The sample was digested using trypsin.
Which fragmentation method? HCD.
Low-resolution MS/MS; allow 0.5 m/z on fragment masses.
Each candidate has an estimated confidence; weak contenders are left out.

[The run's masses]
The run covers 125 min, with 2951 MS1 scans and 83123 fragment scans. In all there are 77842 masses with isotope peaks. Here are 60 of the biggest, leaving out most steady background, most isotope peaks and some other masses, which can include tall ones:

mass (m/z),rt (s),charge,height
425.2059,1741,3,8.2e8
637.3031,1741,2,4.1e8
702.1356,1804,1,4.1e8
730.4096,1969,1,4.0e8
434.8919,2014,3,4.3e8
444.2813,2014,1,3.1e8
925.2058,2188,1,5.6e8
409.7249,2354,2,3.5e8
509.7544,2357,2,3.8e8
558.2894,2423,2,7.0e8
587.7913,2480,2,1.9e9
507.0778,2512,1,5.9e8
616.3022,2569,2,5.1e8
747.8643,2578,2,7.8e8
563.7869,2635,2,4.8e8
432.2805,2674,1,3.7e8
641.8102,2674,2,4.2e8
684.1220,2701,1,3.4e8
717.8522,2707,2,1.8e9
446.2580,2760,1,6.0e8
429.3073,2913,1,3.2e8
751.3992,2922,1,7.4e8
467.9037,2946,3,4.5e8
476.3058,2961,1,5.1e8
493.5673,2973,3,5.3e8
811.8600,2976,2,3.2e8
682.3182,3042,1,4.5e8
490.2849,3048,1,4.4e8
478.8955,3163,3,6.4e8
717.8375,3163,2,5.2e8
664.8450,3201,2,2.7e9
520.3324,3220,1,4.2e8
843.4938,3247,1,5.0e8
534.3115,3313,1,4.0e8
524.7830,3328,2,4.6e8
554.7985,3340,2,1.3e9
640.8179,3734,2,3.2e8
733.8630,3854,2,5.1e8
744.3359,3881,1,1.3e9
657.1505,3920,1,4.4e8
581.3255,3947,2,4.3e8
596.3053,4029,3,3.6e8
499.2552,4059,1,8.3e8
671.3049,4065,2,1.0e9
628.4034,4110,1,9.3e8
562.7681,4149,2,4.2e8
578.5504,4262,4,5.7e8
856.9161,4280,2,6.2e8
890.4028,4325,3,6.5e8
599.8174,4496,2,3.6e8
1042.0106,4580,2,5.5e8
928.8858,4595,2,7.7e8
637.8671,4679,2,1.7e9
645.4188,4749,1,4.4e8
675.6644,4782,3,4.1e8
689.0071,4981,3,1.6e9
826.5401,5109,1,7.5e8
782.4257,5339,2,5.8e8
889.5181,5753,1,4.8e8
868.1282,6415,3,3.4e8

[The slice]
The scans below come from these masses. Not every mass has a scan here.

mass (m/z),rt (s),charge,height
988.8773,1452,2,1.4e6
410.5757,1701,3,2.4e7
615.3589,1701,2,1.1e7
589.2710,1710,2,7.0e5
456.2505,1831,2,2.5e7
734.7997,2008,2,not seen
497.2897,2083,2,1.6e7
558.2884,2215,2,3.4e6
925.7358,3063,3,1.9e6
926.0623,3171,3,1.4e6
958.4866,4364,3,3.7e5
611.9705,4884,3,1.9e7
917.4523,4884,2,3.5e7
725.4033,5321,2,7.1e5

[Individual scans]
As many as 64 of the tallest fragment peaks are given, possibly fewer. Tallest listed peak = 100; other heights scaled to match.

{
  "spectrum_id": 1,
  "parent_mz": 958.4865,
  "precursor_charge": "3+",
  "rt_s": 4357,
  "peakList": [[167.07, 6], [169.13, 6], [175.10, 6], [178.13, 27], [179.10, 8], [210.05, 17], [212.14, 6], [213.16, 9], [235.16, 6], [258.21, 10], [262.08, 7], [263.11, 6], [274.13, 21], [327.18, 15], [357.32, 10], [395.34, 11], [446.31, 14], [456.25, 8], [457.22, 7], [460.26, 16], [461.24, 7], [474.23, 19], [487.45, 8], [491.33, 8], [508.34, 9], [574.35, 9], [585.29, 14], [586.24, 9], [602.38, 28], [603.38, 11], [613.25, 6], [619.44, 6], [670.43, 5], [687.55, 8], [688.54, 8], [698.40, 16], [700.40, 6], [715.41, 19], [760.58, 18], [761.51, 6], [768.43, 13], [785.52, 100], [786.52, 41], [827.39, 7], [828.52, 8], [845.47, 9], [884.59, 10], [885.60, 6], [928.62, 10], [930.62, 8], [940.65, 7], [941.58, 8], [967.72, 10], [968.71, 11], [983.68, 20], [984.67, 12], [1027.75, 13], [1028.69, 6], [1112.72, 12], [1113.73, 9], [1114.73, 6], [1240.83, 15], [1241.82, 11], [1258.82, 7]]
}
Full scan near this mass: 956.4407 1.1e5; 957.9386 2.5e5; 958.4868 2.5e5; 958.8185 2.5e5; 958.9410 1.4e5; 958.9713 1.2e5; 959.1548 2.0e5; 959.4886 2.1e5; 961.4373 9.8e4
Assigned peaks: {"487.45": "y4", "574.35": "y5 +S", "688.54": "y6 +N", "785.52": "y7 +P", "884.59": "y8 +V", "983.68": "y9 +V", "1112.72": "y10 +E", "1240.83": "y11 +Q", "760.58": "b7", "928.62": "b9 +PA", "1027.75": "b10 +V", "1114.73": "b11 +S", "1258.82": "b13 +SG", "761.51": "b7 isotope", "786.52": "y7 isotope", "885.60": "y8 isotope", "984.67": "y9 isotope", "1028.69": "b10 isotope", "1113.73": "y10 isotope", "1241.82": "y11 isotope"}
Peptide matches:
  KASNPDFPAVSSGIYVQEVVPNSPSQR (confidence 99%)

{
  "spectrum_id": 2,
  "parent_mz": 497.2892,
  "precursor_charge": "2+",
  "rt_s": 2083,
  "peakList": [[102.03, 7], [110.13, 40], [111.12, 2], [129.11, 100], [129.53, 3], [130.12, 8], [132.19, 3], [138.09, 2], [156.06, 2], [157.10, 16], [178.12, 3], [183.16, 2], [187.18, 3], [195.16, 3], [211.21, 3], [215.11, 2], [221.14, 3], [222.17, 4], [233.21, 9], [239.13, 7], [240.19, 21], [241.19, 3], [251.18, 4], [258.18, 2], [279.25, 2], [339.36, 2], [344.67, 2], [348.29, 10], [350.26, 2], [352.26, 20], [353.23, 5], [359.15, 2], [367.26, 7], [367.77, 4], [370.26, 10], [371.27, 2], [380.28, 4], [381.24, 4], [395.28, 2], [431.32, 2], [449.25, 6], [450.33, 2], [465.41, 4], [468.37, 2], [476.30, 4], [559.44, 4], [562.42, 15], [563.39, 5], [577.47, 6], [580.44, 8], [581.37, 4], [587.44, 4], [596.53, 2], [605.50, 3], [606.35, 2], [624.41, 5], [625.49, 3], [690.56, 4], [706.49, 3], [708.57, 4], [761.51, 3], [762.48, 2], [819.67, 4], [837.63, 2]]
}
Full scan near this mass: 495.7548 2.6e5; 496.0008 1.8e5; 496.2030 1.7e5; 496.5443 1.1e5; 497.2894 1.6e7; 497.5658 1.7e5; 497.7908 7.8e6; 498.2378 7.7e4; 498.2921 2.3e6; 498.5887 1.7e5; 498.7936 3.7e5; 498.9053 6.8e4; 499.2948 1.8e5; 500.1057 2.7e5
Assigned peaks: {"132.19": "y1 +L", "233.21": "y2 +T", "370.26": "y3 +H", "580.44": "y5 +PL", "708.57": "y6 +K", "837.63": "y7 +E", "157.10": "b2 +GV", "624.41": "b6", "761.51": "b7 +H", "352.26": "y3-H2O", "465.41": "y4-H2O", "562.42": "y5-H2O", "690.56": "y6-H2O", "129.11": "a2", "258.18": "a3", "110.13": "Imm-H", "371.27": "y3 isotope", "563.39": "y5-H2O isotope", "581.37": "y5 isotope", "625.49": "b6 isotope"}
Peptide matches:
  GVEKPLHTL (confidence 99%)

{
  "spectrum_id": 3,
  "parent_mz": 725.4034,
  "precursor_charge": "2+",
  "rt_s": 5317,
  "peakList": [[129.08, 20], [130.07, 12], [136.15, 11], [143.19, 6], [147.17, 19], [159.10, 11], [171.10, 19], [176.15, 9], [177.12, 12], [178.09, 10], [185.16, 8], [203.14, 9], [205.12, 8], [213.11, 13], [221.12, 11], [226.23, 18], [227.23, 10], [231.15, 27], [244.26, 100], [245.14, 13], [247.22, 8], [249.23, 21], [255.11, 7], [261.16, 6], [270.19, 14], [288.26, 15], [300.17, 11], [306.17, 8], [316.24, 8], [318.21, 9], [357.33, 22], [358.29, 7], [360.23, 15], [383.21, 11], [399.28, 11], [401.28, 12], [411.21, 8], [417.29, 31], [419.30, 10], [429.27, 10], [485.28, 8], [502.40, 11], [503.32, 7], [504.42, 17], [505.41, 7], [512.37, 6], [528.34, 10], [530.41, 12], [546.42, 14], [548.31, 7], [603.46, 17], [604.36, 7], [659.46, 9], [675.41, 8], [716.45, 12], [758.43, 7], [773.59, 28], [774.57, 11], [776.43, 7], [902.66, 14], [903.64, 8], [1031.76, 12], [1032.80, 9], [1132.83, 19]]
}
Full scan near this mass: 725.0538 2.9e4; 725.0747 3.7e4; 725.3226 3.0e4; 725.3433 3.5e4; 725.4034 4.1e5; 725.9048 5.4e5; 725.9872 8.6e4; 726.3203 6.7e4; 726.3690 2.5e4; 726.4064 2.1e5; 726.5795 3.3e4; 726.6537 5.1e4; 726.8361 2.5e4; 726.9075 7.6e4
Assigned peaks: {"147.17": "y1 +K", "244.26": "y2 +P", "357.33": "y3 +L", "504.42": "y4 +F", "603.46": "y5 +V", "773.59": "y7 +GI", "902.66": "y8 +E", "1031.76": "y9 +E", "1132.83": "y10 +T", "171.10": "b2 +LG", "318.21": "b3 +F", "419.30": "b4 +T", "548.31": "b5 +E", "129.08": "y1-H2O", "226.23": "y2-H2O", "300.17": "b3-H2O", "401.28": "b4-H2O", "530.41": "b5-H2O", "659.46": "b6-H2O", "143.19": "a2", "358.29": "y3 isotope", "505.41": "y4 isotope", "604.36": "y5 isotope", "774.57": "y7 isotope", "903.64": "y8 isotope", "1032.80": "y9 isotope"}
Peptide matches:
  LGFTEEGIVFLPK (confidence 99%)

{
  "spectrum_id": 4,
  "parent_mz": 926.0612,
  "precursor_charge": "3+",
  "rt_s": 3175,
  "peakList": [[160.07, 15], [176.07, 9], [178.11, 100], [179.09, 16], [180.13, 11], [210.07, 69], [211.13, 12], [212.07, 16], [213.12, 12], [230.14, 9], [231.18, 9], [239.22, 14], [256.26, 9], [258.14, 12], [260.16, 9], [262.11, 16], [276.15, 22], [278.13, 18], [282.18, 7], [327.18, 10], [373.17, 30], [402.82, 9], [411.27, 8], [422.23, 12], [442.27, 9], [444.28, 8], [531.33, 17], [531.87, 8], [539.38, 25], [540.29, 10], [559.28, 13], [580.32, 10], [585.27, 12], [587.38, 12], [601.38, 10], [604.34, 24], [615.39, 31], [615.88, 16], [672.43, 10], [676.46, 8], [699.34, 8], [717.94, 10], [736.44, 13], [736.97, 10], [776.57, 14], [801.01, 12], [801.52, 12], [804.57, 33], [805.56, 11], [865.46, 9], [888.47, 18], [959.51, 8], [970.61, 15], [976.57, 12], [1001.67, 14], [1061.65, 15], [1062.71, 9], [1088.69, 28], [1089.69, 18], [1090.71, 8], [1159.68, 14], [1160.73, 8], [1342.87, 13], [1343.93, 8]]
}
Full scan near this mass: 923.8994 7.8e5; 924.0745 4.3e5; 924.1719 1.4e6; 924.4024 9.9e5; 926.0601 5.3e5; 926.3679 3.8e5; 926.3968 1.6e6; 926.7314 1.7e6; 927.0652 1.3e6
Assigned peaks: {"278.13": "y2 +C(cam)V", "604.34": "y5 +PDN", "976.57": "y8 +PC(cam)D", "256.26": "b2 +VR", "539.38": "b5 +PAN(deam)", "676.46": "b6 +H", "804.57": "b8 +GA", "402.82": "b8 2+", "1061.65": "b10 +PC(cam)", "531.33": "b10 2+", "615.39": "b12 2+ +PA", "1342.87": "b13 +L", "736.44": "b14 2+ +E", "801.01": "b15 2+ +E", "865.46": "b16 2+ +E", "601.38": "b17 3+ +A", "260.16": "y2-H2O", "587.38": "y5-NH3", "959.51": "y8-NH3", "239.22": "b2-NH3", "540.29": "b5 isotope", "805.56": "b8 isotope", "1062.71": "b10 isotope", "1343.93": "b13 isotope"}
Peptide matches:
  VRPAN(deam)HGAPC(cam)PALEEEAPC(cam)DPDNC(cam)V (confidence 95%)

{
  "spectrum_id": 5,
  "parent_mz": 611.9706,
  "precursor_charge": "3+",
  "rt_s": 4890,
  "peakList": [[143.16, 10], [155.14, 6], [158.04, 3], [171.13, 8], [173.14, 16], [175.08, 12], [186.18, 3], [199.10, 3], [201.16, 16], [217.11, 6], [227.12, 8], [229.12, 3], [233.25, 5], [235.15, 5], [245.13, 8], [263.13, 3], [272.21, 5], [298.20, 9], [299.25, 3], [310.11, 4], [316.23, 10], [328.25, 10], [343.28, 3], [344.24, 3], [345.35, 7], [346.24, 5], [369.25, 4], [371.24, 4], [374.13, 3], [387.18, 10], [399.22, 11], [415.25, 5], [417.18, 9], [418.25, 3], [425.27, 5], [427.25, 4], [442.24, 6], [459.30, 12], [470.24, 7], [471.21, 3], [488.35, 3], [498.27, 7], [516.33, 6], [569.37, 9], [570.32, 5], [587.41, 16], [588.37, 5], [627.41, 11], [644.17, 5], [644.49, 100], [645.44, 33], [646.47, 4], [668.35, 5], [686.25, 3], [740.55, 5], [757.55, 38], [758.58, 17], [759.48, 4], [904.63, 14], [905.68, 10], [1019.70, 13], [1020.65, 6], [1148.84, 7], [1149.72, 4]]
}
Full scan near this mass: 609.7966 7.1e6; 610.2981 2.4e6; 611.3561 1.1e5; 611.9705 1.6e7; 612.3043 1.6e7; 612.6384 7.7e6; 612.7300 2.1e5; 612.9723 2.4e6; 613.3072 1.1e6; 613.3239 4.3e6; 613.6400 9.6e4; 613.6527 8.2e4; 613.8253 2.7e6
Assigned peaks: {"175.08": "y1 +R", "345.35": "y3 +GL", "459.30": "y4 +N", "644.49": "y6 +GQ", "757.55": "y7 +L", "904.63": "y8 +F", "1019.70": "y9 +D", "201.16": "b2 +AE", "316.23": "b3 +D", "417.18": "b4 +T", "516.33": "b5 +V", "328.25": "y3-NH3", "627.41": "y6-NH3", "740.55": "y7-NH3", "298.20": "b3-H2O", "399.22": "b4-H2O", "498.27": "b5-H2O", "668.35": "b7-H2O", "488.35": "a5", "173.14": "a2 or y3 2+", "569.37": "b6-H2O or y5-H2O", "587.41": "y5 or b6", "418.25": "b4 isotope", "645.44": "y6 isotope", "758.58": "y7 isotope", "905.68": "y8 isotope", "1020.65": "y9 isotope"}
Peptide matches:
  AEDTVAVEDFLGQNGLR (confidence 99%)

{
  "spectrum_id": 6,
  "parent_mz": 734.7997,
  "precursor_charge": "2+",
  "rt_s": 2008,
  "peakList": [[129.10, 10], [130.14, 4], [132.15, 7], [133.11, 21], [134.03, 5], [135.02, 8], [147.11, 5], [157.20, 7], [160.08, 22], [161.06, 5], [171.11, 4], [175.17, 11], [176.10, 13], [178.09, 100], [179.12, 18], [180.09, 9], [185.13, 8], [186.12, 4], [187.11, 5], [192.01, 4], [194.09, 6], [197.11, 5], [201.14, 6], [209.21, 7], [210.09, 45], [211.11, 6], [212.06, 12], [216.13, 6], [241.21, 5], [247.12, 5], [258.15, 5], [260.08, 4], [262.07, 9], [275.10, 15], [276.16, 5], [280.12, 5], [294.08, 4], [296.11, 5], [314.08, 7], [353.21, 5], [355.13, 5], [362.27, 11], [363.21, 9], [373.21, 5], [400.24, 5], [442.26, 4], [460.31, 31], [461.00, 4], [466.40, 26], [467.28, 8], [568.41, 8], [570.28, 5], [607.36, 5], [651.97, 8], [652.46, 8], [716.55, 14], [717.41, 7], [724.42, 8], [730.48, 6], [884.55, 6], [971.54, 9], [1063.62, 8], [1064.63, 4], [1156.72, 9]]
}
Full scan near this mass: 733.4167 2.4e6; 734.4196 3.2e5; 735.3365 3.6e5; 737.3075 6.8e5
Assigned peaks: {"147.11": "y1 +K", "460.31": "y4 +PSE", "607.36": "y5 +F", "1063.62": "y10", "275.10": "b3 +GGC(cam)", "129.10": "y1-H2O", "442.26": "y4-H2O", "247.12": "a3", "1064.63": "y10 isotope"}
Peptide matches:
  GGC(cam)MGNGNNFPSEK (confidence 90%)

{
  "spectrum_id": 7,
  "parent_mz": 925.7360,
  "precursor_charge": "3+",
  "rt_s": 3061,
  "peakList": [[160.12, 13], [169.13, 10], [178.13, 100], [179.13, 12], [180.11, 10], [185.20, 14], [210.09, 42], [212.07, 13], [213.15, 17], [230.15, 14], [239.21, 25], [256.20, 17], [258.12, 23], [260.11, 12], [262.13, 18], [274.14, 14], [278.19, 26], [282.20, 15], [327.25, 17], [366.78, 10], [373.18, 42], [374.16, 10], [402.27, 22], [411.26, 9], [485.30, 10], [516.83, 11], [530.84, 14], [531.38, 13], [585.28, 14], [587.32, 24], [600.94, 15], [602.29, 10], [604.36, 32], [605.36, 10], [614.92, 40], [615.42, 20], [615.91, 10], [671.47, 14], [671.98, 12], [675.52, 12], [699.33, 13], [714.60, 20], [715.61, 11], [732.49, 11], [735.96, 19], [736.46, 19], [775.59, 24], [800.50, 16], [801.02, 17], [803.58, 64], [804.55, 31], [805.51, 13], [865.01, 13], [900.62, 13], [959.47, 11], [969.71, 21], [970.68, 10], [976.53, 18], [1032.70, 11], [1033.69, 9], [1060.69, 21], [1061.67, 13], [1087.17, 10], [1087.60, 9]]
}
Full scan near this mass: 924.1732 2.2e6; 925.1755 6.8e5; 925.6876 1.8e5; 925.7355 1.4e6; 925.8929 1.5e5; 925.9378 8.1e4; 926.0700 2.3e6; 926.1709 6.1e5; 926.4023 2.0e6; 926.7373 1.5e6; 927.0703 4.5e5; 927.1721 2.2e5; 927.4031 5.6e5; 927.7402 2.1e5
Compared with scan 4, the neutral mass is about 0.98 Da lighter. Recurring here: scan 4's b2, b10 2+, b12 2+, b14 2+, b16 2+, y2, y5 and y8.
Assigned peaks: {"278.19": "y2 +C(cam)V", "604.36": "y5 +PDN", "976.53": "y8 +PC(cam)D", "256.20": "b2 +VR", "675.52": "b6", "732.49": "b7 +G", "366.78": "b7 2+", "803.58": "b8 +A", "900.62": "b9 +P", "1060.69": "b10 +C(cam)", "530.84": "b10 2+", "614.92": "b12 2+ +PA", "671.47": "b13 2+ +L", "735.96": "b14 2+ +E", "800.50": "b15 2+ +E", "865.01": "b16 2+ +E", "587.32": "y5-NH3", "959.47": "y8-NH3", "775.59": "a8", "605.36": "y5 isotope", "804.55": "b8 isotope", "1061.67": "b10 isotope"}
Peptide matches:
  VRPANHGAPC(cam)PALEEEAPC(cam)DPDNC(cam)V (confidence 99%)

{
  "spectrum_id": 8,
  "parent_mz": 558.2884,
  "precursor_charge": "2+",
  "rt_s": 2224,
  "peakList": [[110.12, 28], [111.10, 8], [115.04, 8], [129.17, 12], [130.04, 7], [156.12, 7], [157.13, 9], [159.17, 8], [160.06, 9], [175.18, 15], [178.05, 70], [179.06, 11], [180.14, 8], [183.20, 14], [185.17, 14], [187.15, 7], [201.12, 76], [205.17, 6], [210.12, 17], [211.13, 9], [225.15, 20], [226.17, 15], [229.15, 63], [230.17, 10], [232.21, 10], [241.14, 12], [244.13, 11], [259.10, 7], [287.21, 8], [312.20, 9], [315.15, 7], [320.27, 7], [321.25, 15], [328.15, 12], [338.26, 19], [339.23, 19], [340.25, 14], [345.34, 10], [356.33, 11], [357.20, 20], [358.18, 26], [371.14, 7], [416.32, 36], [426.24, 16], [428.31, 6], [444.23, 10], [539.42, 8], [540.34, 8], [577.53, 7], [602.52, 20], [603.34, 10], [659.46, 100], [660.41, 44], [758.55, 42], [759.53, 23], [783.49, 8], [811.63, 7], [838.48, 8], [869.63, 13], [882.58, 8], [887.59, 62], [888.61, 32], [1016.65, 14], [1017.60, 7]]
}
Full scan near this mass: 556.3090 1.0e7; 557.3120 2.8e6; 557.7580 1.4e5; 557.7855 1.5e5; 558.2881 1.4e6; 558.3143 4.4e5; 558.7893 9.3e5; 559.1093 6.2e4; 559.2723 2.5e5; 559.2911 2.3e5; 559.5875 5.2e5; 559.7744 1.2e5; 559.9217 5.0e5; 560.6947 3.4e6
Assigned peaks: {"175.18": "y1 +R", "232.21": "y2 +G", "345.34": "y3 +L", "416.32": "y4 +A", "602.52": "y6 +GE", "659.46": "y7 +G", "758.55": "y8 +V", "887.59": "y9 +E", "444.23": "y9 2+", "1016.65": "y10 +E", "229.15": "b2 +VE", "358.18": "b3 +E", "157.13": "y1-H2O", "201.12": "a2", "603.34": "y6 isotope", "660.41": "y7 isotope", "759.53": "y8 isotope", "888.61": "y9 isotope", "1017.60": "y10 isotope"}
Peptide matches:
  VEEVGGEALGR (confidence 99%)

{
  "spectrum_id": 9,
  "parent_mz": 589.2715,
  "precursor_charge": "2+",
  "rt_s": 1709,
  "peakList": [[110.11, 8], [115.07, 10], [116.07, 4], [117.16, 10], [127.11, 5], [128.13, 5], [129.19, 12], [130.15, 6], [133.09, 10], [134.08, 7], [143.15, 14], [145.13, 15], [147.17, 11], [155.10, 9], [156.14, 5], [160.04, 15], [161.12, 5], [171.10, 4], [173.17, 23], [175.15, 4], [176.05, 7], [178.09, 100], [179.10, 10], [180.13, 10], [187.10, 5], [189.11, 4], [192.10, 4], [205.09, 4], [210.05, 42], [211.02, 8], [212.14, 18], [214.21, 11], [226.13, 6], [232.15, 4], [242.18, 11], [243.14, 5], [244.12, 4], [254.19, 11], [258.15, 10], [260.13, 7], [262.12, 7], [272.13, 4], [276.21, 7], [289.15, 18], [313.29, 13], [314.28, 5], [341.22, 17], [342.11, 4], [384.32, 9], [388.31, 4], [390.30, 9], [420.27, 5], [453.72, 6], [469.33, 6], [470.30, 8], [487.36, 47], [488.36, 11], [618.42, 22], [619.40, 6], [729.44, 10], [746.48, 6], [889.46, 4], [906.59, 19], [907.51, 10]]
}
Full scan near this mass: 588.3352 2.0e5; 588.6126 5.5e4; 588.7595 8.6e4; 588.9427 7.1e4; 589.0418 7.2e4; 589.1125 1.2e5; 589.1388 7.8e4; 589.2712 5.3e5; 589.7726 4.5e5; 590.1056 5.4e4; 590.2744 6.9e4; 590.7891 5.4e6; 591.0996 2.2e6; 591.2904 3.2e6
Assigned peaks: {"147.17": "y1 +K", "276.21": "y2 +E", "390.30": "y3 +N", "487.36": "y4 +P", "618.42": "y5 +M", "746.48": "y6 +Q", "906.59": "y7 +C(cam)", "173.17": "b2 +AT", "272.13": "b3 +V", "129.19": "y1-H2O", "258.15": "y2-H2O", "469.33": "y4-H2O", "470.30": "y4-NH3", "729.44": "y6-NH3", "889.46": "y7-NH3", "155.10": "b2-H2O", "254.19": "b3-H2O", "145.13": "a2", "488.36": "y4 isotope", "619.40": "y5 isotope", "907.51": "y7 isotope"}
Peptide matches:
  ATVC(cam)QMPNEK (confidence 99%)

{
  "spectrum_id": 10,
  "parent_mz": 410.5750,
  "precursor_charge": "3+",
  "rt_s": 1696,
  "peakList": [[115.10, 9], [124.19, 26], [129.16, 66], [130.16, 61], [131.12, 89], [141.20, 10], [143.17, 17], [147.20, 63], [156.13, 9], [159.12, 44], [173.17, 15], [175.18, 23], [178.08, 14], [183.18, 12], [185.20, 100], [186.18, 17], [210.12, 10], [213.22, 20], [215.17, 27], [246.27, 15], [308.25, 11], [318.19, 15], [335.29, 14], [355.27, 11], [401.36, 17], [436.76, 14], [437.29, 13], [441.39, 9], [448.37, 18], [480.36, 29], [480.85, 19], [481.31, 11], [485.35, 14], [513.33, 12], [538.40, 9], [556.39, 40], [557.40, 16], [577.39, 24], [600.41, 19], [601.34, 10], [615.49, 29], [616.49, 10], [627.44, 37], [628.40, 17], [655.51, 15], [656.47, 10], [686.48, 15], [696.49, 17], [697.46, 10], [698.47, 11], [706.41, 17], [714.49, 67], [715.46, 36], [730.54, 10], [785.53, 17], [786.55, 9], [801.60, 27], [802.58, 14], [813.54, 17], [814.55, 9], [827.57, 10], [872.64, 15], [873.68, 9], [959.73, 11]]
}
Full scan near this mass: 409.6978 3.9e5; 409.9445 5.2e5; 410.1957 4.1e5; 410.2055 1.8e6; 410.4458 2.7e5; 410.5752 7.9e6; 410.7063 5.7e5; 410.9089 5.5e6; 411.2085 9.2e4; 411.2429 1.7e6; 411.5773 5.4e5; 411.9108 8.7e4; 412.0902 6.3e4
Assigned peaks: {"175.18": "y1 +R", "401.36": "y3 +IL", "714.49": "y6 +VDV", "213.22": "b2 +VL", "185.20": "a2", "308.25": "y5 2+ or b6 2+", "615.49": "y5 or b6", "715.46": "y6 isotope"}
Peptide matches:
  VLSTDVDVILR (confidence 98%)

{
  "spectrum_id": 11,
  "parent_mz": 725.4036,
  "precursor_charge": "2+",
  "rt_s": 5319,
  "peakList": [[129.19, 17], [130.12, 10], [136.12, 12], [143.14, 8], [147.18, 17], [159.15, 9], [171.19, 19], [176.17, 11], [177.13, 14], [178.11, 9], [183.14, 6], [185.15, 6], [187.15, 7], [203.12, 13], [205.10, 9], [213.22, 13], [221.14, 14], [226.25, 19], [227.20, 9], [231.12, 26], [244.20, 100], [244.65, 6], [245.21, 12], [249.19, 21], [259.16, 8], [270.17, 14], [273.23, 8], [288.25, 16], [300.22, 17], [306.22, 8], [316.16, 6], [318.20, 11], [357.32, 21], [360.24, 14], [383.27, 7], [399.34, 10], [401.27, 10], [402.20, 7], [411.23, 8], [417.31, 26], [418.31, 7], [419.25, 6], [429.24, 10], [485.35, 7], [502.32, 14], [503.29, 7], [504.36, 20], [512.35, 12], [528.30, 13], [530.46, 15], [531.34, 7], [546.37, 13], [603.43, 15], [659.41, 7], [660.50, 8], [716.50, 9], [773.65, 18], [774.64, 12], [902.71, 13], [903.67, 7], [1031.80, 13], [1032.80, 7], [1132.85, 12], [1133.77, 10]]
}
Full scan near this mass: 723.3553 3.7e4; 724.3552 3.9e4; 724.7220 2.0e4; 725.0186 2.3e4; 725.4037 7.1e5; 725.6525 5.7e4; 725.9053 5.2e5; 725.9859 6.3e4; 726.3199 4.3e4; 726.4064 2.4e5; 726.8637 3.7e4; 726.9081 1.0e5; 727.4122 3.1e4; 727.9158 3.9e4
Same precursor as scan 3 and at about the same time. Shared peaks include that scan's b4, y1, y2, y3, y4, y5, y7 and y8.
Assigned peaks: {"147.18": "y1 +K", "244.20": "y2 +P", "357.32": "y3 +L", "504.36": "y4 +F", "603.43": "y5 +V", "773.65": "y7 +GI", "902.71": "y8 +E", "171.19": "b2 +LG", "318.20": "b3 +F", "419.25": "b4 +T", "129.19": "y1-H2O", "226.25": "y2-H2O", "300.22": "b3-H2O", "401.27": "b4-H2O", "659.41": "b6-H2O", "143.14": "a2", "774.64": "y7 isotope", "903.67": "y8 isotope"}
Peptide matches:
  LGFTEEGIVFLPK (confidence 99%)

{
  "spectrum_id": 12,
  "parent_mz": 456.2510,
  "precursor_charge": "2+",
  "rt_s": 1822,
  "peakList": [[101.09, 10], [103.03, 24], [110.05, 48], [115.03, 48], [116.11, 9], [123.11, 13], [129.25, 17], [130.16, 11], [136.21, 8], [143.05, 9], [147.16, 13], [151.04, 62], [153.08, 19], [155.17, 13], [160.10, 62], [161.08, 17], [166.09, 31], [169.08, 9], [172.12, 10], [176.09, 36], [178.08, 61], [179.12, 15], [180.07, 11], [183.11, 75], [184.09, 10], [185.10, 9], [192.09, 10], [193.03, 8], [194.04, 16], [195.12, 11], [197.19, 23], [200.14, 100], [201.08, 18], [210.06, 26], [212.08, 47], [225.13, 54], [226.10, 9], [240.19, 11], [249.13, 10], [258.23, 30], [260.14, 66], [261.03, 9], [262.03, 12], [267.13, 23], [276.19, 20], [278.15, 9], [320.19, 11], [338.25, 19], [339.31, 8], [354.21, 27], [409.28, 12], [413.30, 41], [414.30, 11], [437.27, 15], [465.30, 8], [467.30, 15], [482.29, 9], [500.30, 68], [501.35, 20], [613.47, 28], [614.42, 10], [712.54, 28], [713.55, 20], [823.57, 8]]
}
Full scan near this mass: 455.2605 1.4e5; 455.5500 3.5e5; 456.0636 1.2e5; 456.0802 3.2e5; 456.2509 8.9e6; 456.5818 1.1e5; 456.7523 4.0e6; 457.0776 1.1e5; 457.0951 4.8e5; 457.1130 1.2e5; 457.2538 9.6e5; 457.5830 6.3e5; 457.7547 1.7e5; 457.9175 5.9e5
Assigned peaks: {"147.16": "y1 +K", "276.19": "y2 +E", "413.30": "y3 +H", "500.30": "y4 +S", "613.47": "y5 +I", "712.54": "y6 +V", "200.14": "b2 +AQ", "258.23": "y2-H2O", "183.11": "b2-NH3", "172.12": "a2", "482.29": "b5-NH3 or y4-H2O", "110.05": "Imm-H", "414.30": "y3 isotope", "501.35": "y4 isotope", "614.42": "y5 isotope"}
Peptide matches:
  AQVISHEK (confidence 99%)

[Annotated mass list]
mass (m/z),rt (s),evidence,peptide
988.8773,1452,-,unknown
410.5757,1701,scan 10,VLSTDVDVILR
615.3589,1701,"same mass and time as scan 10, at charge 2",VLSTDVDVILR
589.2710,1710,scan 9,ATVC(cam)QMPNEK
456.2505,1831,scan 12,AQVISHEK
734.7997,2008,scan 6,GGC(cam)MGNGNNFPSEK
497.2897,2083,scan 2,GVEKPLHTL
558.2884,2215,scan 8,VEEVGGEALGR
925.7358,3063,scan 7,VRPANHGAPC(cam)PALEEEAPC(cam)DPDNC(cam)V
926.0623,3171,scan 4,VRPAN(deam)HGAPC(cam)PALEEEAPC(cam)DPDNC(cam)V
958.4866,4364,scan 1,KASNPDFPAVSSGIYVQEVVPNSPSQR
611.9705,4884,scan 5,AEDTVAVEDFLGQNGLR
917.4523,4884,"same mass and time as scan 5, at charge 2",AEDTVAVEDFLGQNGLR
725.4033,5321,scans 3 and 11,LGFTEEGIVFLPK